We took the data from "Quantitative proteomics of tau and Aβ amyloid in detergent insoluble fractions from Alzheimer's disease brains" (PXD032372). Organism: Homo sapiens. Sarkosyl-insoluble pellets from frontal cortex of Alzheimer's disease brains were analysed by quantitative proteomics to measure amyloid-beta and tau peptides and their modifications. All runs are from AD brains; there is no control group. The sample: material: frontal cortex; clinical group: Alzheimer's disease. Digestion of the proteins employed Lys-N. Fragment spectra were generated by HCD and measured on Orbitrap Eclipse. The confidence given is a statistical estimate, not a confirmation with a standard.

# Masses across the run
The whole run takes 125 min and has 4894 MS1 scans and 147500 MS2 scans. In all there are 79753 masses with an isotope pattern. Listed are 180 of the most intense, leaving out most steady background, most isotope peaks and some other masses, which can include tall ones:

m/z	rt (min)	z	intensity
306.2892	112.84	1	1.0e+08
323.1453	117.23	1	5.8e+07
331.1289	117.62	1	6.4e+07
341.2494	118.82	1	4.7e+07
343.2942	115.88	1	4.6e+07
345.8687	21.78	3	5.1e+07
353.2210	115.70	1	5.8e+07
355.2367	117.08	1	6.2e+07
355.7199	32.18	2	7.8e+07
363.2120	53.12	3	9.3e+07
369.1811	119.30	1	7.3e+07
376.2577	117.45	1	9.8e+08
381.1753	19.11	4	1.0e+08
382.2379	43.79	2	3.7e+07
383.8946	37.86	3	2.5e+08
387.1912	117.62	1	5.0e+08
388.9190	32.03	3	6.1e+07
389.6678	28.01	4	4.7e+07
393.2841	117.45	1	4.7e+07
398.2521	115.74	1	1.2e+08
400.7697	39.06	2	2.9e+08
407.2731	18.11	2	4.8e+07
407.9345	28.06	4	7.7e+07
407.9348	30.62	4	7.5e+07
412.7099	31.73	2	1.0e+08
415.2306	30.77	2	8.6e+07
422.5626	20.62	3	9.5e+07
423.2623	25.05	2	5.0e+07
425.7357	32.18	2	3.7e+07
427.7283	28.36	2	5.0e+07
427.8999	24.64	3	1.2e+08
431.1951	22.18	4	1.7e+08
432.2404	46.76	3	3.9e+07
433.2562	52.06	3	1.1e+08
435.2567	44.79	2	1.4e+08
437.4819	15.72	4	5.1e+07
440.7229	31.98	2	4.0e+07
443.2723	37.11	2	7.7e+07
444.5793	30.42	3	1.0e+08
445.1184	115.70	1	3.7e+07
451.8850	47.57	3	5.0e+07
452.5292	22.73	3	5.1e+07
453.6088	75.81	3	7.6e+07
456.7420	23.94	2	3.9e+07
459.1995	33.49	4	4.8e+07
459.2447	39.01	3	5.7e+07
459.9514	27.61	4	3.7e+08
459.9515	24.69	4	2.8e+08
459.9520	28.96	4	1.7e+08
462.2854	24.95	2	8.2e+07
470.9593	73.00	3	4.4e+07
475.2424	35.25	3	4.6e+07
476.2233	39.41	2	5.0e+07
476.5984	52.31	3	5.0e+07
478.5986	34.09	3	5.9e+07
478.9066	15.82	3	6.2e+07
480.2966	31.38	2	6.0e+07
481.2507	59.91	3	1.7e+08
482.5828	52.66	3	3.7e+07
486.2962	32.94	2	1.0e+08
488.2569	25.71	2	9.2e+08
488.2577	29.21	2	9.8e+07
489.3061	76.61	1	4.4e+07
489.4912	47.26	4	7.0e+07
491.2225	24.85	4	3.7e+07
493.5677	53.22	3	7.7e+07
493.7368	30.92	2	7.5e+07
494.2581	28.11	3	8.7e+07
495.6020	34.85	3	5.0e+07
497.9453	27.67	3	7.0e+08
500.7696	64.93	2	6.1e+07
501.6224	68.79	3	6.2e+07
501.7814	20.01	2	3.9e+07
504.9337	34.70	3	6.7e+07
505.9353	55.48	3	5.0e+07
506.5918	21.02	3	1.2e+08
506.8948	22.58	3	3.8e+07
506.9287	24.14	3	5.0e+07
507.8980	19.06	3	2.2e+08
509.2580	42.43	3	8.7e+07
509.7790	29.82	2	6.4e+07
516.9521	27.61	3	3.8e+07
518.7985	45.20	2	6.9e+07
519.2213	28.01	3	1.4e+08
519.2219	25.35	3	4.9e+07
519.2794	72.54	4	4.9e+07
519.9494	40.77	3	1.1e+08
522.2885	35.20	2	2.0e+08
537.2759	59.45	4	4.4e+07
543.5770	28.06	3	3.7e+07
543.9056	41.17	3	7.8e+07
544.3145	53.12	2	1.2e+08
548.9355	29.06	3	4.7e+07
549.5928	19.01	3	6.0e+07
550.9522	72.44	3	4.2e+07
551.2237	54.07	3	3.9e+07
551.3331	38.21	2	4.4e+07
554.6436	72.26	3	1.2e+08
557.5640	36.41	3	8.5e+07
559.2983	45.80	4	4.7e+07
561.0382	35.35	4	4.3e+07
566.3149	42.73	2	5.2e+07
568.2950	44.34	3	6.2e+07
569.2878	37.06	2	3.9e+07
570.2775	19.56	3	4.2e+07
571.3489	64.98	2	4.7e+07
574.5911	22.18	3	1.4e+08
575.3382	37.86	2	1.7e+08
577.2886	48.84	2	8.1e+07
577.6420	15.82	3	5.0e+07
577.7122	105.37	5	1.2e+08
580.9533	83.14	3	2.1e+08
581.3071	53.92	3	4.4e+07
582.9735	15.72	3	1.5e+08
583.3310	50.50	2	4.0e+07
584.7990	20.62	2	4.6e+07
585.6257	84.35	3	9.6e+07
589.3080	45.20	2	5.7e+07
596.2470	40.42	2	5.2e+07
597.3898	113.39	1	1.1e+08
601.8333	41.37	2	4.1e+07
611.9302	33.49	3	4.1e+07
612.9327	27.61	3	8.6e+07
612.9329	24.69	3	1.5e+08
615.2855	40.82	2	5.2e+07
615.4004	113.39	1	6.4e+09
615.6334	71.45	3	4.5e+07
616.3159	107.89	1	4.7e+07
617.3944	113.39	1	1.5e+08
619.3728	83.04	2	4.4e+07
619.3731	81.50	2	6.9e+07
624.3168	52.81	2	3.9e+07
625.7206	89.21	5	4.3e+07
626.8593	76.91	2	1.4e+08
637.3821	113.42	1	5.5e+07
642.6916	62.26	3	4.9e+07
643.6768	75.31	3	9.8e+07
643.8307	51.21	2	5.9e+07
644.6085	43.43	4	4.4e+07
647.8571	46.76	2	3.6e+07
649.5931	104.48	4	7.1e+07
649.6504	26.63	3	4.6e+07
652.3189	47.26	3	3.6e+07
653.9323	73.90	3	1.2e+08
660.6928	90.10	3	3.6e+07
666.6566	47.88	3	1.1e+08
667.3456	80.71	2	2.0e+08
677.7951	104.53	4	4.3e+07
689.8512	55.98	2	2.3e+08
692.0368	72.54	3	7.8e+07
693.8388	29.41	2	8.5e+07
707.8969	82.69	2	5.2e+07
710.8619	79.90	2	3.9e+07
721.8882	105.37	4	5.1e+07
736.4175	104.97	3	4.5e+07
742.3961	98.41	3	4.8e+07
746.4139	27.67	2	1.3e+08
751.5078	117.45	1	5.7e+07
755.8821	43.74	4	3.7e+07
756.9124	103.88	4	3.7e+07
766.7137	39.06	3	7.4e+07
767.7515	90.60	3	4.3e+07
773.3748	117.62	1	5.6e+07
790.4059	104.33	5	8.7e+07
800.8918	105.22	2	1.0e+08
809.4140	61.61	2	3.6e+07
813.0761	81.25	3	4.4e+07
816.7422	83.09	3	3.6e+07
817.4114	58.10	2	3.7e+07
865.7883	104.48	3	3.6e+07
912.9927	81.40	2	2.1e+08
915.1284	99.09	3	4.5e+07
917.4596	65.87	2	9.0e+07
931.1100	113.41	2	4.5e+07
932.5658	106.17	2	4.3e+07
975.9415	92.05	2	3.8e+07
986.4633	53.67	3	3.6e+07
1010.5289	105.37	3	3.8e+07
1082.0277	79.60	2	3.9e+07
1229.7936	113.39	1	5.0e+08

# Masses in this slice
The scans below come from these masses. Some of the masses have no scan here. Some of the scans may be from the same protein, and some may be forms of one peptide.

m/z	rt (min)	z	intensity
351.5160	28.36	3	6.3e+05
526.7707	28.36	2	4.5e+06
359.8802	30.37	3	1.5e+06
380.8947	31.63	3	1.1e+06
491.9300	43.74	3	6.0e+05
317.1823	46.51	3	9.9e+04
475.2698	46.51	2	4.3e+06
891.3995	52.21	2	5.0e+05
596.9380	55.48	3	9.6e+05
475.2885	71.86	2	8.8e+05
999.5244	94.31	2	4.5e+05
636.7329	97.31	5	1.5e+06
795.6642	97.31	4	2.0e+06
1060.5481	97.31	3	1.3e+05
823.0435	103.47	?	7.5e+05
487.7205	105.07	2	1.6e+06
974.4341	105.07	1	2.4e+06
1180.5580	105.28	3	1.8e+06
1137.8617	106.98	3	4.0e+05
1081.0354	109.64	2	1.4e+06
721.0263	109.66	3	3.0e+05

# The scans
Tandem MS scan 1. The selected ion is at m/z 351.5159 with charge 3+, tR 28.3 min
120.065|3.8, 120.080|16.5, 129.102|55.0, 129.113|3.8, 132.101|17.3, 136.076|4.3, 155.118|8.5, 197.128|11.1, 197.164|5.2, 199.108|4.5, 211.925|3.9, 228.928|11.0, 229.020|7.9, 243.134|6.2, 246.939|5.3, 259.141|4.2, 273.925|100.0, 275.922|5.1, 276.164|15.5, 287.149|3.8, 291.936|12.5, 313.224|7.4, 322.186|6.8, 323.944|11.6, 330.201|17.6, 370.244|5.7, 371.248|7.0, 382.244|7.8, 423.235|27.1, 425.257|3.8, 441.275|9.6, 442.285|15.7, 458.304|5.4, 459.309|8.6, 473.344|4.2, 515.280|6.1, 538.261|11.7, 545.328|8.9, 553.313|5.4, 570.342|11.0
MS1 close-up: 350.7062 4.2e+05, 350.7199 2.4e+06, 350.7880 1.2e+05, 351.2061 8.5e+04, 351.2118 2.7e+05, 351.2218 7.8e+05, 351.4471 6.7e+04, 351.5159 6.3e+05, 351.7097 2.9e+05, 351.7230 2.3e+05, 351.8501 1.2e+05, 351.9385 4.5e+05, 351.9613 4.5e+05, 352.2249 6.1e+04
Rank 1: KLASDDFRT, probability 99%
Peak identities: 120.065: y1; 120.080: immonium F; 129.113: immonium R; 259.141: y2-NH3; 276.164: y2; 313.224: b3; 382.244: b4-H2O; 423.235: y3; 515.280: b5; 538.261: y4

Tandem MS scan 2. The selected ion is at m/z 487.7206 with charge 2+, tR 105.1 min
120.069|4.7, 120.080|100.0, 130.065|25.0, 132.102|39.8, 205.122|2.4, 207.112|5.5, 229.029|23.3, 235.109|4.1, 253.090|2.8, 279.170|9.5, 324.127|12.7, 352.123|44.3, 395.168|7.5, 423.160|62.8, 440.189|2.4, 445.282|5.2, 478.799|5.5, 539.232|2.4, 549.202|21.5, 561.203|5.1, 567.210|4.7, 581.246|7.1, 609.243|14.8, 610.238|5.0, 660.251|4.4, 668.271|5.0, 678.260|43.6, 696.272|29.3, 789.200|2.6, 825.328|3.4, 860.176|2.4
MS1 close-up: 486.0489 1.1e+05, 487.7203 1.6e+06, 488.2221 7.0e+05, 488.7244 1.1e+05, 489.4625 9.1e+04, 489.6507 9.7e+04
Rank 1: (ac)-GDHAWSFL, probability 99%
Peak identities: 120.080: immonium F; 132.102: y1; 207.112: internal-SF-CO; 235.109: internal-SF; 279.170: y2; 324.127: a3; 352.123: b3; 395.168: a4; 423.160: b4; 581.246: a5; 609.243: b5; 678.260: b6-H2O; 696.272: b6; 825.328: b7-H2O

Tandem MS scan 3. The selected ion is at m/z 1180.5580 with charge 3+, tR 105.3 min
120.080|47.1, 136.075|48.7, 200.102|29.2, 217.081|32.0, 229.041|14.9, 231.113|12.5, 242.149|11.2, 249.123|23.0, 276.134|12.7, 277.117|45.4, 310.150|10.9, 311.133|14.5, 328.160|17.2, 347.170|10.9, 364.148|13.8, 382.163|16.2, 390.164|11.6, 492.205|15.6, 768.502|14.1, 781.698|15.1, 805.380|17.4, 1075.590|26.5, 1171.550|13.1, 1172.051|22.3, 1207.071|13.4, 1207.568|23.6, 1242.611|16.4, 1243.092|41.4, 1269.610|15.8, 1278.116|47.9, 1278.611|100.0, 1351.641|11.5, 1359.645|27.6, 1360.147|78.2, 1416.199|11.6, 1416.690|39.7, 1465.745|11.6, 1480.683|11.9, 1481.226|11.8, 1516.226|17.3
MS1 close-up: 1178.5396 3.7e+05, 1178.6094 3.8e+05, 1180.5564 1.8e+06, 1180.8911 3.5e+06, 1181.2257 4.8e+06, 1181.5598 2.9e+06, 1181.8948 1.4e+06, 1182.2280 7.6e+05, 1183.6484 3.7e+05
Rank 1: KKSPLTIC(cam)FPEYTGPNTYEDAAAYIQAQFES, probability 90%
Peak identities: 120.080: immonium F; 136.075: immonium Y; 217.081: y2-H2O; 347.170: internal-AQF; 364.148: y3-H2O; 382.163: y3; 492.205: y4-H2O; 768.502: b7; 805.380: y7-NH3; 1075.590: b9; 1171.550: b20 2+; 1172.051: b20 2+ 13C; 1207.071: b21 2+; 1207.568: b21 2+ 13C; 1242.611: b22 2+; 1269.610: b23-NH3 2+; 1278.116: b23 2+; 1278.611: b23 2+ 13C; 1359.645: b24 2+; 1360.147: b24 2+ 13C; 1416.199: b25 2+

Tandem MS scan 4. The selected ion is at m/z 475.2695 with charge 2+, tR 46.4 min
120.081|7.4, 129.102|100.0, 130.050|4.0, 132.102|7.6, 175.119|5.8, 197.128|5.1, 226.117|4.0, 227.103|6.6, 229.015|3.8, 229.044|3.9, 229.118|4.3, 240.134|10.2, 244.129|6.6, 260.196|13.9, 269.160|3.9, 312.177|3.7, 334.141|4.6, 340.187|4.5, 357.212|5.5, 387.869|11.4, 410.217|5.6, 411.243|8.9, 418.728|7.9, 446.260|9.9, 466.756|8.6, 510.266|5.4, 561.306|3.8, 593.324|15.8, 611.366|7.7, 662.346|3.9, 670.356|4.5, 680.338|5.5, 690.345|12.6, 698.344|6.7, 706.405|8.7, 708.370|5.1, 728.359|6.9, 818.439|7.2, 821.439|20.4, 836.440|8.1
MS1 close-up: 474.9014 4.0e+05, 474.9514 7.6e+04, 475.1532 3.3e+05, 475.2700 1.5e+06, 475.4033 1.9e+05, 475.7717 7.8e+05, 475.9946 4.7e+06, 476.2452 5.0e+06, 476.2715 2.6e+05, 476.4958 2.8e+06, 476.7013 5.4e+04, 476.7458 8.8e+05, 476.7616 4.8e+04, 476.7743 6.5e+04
Rank 1: KDLFGEKI, probability 99%
Peak identities: 120.081: immonium F; 132.102: y1; 226.117: b2-H2O; 227.103: b2-NH3; 244.129: b2; 260.196: y2; 334.141: internal-FGE; 340.187: b3-NH3; 357.212: b3; 446.260: y4; 466.756: precursor-NH3 2+; 561.306: b5; 593.324: y5; 662.346: a6; 690.345: b6; 706.405: y6; 818.439: b7; 821.439: y7

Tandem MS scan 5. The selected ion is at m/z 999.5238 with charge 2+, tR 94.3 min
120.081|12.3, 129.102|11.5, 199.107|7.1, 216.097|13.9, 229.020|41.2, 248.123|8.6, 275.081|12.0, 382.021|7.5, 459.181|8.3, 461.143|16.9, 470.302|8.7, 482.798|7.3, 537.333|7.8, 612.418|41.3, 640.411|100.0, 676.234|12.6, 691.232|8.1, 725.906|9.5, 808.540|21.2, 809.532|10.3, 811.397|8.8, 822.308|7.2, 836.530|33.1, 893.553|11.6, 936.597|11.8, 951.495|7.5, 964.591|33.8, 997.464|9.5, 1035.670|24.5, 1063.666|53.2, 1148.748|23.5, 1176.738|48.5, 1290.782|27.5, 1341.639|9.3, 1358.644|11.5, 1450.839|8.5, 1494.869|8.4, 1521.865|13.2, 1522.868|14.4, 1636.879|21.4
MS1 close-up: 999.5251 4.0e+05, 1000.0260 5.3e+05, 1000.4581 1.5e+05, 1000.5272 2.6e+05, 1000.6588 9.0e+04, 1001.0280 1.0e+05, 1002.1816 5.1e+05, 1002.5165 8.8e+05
Rank 1: RISLGLPVGAVINC(cam)ADNTGA, probability 99%
Peak identities: 216.097: internal-NT; 248.123: y3; 275.081: internal-NC(cam); 459.181: y5-H2O; 461.143: internal-NC(cam)AD; 470.302: b4; 482.798: b10 2+; 537.333: internal-PVGAVI; 612.418: a6; 640.411: b6; 691.232: y7-NH3; 725.906: b14 2+; 808.540: a8; 822.308: y8; 836.530: b8; 893.553: b9; 936.597: a10; 964.591: b10; 1035.670: a11; 1063.666: b11; 1148.748: a12; 1176.738: b12; 1290.782: b13; 1358.644: y14; 1521.865: b15; 1522.868: b15 13C; 1636.879: b16

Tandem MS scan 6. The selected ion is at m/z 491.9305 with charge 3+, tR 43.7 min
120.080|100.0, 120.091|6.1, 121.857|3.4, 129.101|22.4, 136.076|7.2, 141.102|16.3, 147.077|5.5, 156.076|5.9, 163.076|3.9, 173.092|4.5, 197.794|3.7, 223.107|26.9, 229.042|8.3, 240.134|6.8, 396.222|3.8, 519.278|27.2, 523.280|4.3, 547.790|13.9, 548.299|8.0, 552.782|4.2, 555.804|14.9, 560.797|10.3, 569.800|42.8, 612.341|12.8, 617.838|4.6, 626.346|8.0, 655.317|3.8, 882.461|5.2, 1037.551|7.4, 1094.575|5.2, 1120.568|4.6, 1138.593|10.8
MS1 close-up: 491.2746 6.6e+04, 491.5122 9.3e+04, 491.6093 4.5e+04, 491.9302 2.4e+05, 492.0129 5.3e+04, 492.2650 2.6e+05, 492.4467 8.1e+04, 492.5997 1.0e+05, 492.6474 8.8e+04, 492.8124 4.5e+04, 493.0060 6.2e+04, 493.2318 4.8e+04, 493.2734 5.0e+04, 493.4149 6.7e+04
Rank 1: KAQVARPGGD(cam)TIFG, probability 25% or (cam)-KAQVARPGGDTIFG, probability 5% or none of these, probability 70%
Peak identities, assuming the first: 120.080: immonium F; 223.107: y2; 519.278: b10 2+; 560.797: b11-H2O 2+; 569.800: b11 2+; 617.838: b12-NH3 2+; 626.346: b12 2+; 1037.551: b10; 1120.568: b11-H2O; 1138.593: b11

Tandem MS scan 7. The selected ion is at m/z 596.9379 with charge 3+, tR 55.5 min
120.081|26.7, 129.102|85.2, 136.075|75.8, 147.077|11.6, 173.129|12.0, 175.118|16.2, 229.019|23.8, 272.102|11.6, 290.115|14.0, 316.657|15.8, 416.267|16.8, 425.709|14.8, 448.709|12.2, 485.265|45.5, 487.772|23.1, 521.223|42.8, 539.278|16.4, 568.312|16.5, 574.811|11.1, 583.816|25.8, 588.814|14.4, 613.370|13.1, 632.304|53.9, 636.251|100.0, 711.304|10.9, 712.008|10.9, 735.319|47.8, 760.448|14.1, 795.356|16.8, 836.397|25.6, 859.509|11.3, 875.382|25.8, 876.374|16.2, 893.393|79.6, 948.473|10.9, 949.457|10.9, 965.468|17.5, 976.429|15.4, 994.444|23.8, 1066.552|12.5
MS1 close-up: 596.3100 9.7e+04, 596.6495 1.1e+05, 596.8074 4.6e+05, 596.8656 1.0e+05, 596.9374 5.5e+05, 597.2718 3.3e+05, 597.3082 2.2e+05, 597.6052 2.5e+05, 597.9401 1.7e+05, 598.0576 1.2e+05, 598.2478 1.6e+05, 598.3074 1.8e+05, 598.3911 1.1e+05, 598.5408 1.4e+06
Rank 1: KGADIM(ox)YTGTVDC(cam)WR, probability 99%
Peak identities: 120.081: b3-H2O 2+; 136.075: immonium Y; 175.118: y1; 316.657: b6 2+; 448.709: b8 2+; 485.265: b5; 521.223: y3; 632.304: b6; 636.251: y4; 735.319: y5; 795.356: b7; 875.382: y7-H2O; 876.374: y7-NH3; 893.393: y7; 976.429: y8-H2O; 994.444: y8

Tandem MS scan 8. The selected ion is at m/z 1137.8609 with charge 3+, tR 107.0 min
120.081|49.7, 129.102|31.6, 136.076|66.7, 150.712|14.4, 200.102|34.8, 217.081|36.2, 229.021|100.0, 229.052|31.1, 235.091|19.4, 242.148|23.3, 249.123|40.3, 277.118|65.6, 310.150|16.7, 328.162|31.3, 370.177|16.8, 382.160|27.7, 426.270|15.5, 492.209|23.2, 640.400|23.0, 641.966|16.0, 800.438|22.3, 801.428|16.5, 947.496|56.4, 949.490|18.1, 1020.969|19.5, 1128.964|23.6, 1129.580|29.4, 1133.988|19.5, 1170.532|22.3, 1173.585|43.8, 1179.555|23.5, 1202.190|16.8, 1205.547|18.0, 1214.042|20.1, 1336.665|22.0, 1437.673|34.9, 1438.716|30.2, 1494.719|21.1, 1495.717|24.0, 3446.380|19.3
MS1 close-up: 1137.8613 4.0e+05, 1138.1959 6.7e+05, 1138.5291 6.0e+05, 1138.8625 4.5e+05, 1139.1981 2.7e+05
Relative to scan 3, the neutral mass is about 128.09 Da lighter. Shared peaks include that scan's y3. Shifted by that mass: that scan's b7 to 640.400 (b6 here), b9 to 947.496 (b8 here).
Rank 1: KSPLTIC(cam)FPEYTGPNTYEDAAAYIQAQFES, probability 90%
Peak identities: 120.081: immonium F; 136.076: immonium Y; 217.081: y2-H2O; 235.091: y2; 328.162: internal-QAQ; 382.160: y3; 426.270: b4; 492.209: y4-H2O; 640.400: b6; 800.438: b7; 947.496: b8; 1173.585: b10; 1205.547: b22-NH3 2+; 1214.042: b22 2+; 1336.665: b11; 1494.719: b13; 1495.717: b13 13C

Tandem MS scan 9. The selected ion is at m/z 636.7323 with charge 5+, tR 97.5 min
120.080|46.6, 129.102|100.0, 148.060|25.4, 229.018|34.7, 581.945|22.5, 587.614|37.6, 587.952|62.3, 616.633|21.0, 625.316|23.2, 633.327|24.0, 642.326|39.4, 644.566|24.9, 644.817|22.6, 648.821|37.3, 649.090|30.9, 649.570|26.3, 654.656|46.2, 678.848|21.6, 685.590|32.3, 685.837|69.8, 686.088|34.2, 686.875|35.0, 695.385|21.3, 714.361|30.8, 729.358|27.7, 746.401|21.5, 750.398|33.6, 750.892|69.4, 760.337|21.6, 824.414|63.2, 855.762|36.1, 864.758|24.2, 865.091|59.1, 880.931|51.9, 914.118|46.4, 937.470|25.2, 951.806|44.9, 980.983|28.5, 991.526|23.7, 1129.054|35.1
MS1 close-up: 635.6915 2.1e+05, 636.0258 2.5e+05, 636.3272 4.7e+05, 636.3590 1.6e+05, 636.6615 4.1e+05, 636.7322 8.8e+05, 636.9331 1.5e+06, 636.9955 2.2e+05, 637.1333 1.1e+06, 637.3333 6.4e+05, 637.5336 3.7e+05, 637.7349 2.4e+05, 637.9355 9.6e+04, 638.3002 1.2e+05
Rank 1: KIIFEDDRC(cam)LAFHDISPQAPTHFLVIP, probability 90%
Peak identities: 120.080: immonium F; 587.614: b14 3+; 587.952: b14 3+ 13C; 625.316: b15 3+; 633.327: precursor-NH3 5+; 695.385: internal-PTHFLV; 729.358: b18 3+; 746.401: b6; 864.758: b22 3+; 865.091: b22 3+ 13C; 880.931: b14 2+; 937.470: b15 2+; 980.983: b16 2+; 1129.054: b19 2+

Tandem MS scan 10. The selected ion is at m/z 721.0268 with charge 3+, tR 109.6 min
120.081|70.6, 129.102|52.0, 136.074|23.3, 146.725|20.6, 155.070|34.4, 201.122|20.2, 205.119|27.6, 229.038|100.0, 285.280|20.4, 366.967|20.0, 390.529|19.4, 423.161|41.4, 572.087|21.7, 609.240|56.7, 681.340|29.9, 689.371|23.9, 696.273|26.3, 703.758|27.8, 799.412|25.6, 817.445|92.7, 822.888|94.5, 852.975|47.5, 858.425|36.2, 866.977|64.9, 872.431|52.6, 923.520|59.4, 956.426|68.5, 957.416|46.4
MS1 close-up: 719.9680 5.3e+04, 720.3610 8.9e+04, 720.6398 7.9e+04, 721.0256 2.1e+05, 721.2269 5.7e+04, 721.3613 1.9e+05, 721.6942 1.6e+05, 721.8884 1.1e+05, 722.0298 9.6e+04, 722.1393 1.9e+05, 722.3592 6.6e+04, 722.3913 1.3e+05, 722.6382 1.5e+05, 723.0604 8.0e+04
Compared with scan 2, the neutral mass is about 1186.63 Da heavier. The peaks in common include scan 2's b4, b5 and b6.
Rank 1: (ac)-GDHAWSFLKDFLAGGVAAAVS, probability 90%
Peak identities: 120.081: immonium F; 205.119: y2; 423.161: b4; 609.240: b5; 696.273: b6; 822.888: b15 2+; 872.431: b16 2+; 956.426: b8

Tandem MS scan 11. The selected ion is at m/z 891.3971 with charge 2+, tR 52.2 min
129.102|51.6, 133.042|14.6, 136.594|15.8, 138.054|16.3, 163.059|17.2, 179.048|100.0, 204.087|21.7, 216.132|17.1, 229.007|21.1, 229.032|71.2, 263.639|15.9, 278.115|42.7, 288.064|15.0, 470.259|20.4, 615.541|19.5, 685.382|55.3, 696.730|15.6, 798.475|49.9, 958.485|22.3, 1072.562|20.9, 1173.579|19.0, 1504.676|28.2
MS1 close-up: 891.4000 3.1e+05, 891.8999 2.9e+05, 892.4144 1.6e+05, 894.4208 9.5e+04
Rank 1: KSPSTAILC(cam)NTC(cam)GNVC(cam), probability 99%
Peak identities: 133.042: immonium C(cam); 179.048: y1; 216.132: b2; 278.115: y2; 470.259: internal-PSTAI; 685.382: b7; 798.475: b8; 958.485: b9; 1072.562: b10; 1173.579: b11; 1504.676: b14

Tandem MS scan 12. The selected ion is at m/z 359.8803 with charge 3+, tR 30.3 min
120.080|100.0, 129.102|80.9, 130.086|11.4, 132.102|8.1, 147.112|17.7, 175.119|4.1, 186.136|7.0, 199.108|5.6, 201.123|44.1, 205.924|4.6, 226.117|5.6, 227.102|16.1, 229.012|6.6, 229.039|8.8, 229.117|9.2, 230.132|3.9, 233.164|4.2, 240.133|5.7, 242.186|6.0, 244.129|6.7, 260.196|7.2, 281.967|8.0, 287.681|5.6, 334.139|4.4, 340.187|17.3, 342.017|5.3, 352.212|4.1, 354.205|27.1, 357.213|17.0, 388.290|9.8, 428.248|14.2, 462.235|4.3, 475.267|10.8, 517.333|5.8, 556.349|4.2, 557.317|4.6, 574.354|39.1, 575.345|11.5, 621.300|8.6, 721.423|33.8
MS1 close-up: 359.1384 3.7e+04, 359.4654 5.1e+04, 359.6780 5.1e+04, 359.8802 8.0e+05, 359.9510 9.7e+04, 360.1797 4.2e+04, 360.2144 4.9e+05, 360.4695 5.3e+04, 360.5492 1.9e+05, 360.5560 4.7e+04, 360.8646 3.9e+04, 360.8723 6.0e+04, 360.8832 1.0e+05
Compared with scan 4, the neutral mass is about 128.09 Da heavier. Shared peaks include that scan's b2 and b3. Moved by the same mass: that scan's y1 to 260.196 (y2 here), y2 to 388.290 (y3 here), y4 to 574.354 (y5 here), y5 to 721.423 (y6 here).
Rank 1: KDLFGEKIK, probability 99%
Peak identities: 120.080: immonium F; 129.102: y1-H2O; 130.086: y1-NH3; 147.112: y1; 186.136: y3-NH3 2+; 201.123: internal-DL-CO; 226.117: b2-H2O; 227.102: b2-NH3; 229.117: internal-DL; 242.186: y2-H2O; 244.129: b2; 260.196: y2; 287.681: y5 2+; 334.139: internal-FGE; 340.187: b3-NH3; 352.212: y6-H2O 2+; 354.205: precursor-NH3 3+; 357.213: b3; 388.290: y3; 428.248: internal-GEKI; 462.235: internal-FGEK; 475.267: y8 2+; 517.333: y4; 556.349: y5-H2O; 574.354: y5; 721.423: y6

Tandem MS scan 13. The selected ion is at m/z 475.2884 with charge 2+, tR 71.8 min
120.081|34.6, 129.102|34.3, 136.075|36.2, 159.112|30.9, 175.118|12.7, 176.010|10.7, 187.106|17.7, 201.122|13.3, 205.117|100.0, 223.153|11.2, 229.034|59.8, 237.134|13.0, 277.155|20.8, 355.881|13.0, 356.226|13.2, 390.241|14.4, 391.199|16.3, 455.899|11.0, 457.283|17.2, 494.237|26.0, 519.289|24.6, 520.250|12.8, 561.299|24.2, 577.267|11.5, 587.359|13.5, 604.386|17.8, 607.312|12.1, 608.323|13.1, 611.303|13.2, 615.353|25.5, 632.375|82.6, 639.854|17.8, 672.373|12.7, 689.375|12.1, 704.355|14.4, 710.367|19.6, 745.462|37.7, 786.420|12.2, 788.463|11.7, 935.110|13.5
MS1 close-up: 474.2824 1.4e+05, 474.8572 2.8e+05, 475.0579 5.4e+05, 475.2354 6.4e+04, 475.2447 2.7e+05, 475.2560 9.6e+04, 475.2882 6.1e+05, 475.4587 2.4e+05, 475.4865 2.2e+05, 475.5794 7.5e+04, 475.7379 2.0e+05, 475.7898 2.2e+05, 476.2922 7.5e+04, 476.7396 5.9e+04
Rank 1: KNLYIISV, probability 98%
Peak identities: 136.075: immonium Y; 187.106: y2-H2O; 205.117: y2; 356.226: b3; 390.241: internal-LYI; 391.199: internal-NLY; 519.289: b4; 615.353: b5-NH3; 632.375: b5; 745.462: b6

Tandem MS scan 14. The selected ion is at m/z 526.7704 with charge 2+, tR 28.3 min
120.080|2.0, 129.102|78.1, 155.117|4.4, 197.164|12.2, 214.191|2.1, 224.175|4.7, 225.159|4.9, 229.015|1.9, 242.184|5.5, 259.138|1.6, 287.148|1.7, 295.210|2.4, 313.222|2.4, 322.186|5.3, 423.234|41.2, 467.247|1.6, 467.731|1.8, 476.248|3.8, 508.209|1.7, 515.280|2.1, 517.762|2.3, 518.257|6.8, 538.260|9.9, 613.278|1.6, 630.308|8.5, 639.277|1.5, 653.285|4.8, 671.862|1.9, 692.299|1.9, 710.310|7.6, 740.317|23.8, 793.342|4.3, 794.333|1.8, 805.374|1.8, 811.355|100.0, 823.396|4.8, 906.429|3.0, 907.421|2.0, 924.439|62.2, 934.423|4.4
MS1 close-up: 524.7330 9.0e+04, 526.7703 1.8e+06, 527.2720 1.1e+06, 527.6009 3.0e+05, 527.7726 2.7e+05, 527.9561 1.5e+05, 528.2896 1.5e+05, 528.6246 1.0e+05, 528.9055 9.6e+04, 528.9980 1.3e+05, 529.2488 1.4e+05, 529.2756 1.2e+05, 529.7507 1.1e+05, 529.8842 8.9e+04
Same neutral mass as scan 1, in a different charge state and at about the same time. Recurring here: that scan's b3, b5, y3 and y4.
Rank 1: KLASDDFRT, probability 99%
Peak identities: 120.080: immonium F; 214.191: a2; 224.175: b2-H2O; 225.159: b2-NH3; 242.184: b2; 259.138: y2-NH3; 295.210: b3-H2O; 313.222: b3; 423.234: y3; 515.280: b5; 517.762: precursor-H2O 2+; 518.257: precursor-NH3 2+; 538.260: y4; 613.278: b6-NH3; 630.308: b6; 653.285: y5; 740.317: y6; 793.342: y7-H2O; 794.333: y7-NH3; 811.355: y7; 906.429: y8-H2O; 907.421: y8-NH3; 924.439: y8

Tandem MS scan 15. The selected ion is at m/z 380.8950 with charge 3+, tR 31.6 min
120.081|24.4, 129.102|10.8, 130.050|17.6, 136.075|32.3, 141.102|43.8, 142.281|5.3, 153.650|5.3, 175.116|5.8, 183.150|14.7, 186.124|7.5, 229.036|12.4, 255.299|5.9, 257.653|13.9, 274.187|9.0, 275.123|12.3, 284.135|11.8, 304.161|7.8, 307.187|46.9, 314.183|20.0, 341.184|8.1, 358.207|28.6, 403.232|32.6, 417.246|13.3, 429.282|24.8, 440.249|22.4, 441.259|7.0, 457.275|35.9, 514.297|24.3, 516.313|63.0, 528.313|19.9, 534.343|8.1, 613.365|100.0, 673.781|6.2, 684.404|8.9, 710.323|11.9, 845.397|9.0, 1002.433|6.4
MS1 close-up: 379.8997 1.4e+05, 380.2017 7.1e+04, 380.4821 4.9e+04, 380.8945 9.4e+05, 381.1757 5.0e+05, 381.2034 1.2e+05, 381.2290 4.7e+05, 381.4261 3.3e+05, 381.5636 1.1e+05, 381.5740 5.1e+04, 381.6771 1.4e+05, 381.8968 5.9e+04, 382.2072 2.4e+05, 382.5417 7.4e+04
Rank 1: (cam)-KTAVAPIERV, probability 75% or K(cam)TAVAPIERV, probability 15%
Peak identities, assuming the first: 186.124: b1; 274.187: y2; 307.187: y5 2+; 341.184: b3-NH3; 358.207: b3; 403.232: y3; 429.282: a4; 440.249: b4-NH3; 457.275: b4; 516.313: y4; 528.313: b5; 613.365: y5; 684.404: y6

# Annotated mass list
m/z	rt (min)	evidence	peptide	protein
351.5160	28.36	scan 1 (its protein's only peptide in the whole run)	KLASDDFRT	KRT33A (or a close relative), a contaminant (rests on one peptide)
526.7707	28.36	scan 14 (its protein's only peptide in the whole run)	KLASDDFRT	KRT33A (or a close relative), a contaminant (rests on one peptide)
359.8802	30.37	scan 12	KDLFGEKIK	GNAO1
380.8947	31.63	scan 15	(cam)-KTAVAPIERV (site uncertain)	SLC25A4 (or a close relative)
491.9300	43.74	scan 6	KAQVARPGGD(cam)TIFG (only a guess)	HINT1, if the peptide is right
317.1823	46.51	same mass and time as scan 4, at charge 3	KDLFGEKI	GNAO1
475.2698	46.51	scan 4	KDLFGEKI	GNAO1
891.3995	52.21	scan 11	KSPSTAILC(cam)NTC(cam)GNVC(cam)	ABLIM2
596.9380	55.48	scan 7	KGADIM(ox)YTGTVDC(cam)WR	SLC25A4 (or a close relative)
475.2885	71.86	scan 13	KNLYIISV	RPL23
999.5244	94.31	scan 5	RISLGLPVGAVINC(cam)ADNTGA	RPL23
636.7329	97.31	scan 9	KIIFEDDRC(cam)LAFHDISPQAPTHFLVIP	HINT1
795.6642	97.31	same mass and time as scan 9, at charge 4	KIIFEDDRC(cam)LAFHDISPQAPTHFLVIP	HINT1
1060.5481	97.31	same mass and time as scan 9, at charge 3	KIIFEDDRC(cam)LAFHDISPQAPTHFLVIP	HINT1
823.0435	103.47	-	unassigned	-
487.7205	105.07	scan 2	(ac)-GDHAWSFL	SLC25A4
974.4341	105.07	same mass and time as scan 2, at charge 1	(ac)-GDHAWSFL	SLC25A4
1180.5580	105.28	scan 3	KKSPLTIC(cam)FPEYTGPNTYEDAAAYIQAQFES	GNAO1
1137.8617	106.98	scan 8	KSPLTIC(cam)FPEYTGPNTYEDAAAYIQAQFES	GNAO1
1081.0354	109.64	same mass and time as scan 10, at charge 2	(ac)-GDHAWSFLKDFLAGGVAAAVS	SLC25A4
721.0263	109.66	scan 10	(ac)-GDHAWSFLKDFLAGGVAAAVS	SLC25A4

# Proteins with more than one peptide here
- Scans 2, 7, 10 and 15: 4 peptides of ADP/ATP translocase 1 (SLC25A4, P12235). These scans cover residues 2-32 and 245-259 of its 298 residues. 2 of the peptides could also come from a close relative.
- Scans 3, 4, 8 and 12: 4 peptides of Guanine nucleotide-binding protein G(o) subunit alpha (GNAO1, P09471). These scans cover residues 272-310 of its 354 residues.
- Scans 5 and 13: 2 peptides of Large ribosomal subunit protein uL14 (RPL23, P62829). These scans cover residues 15-42 of its 140 residues.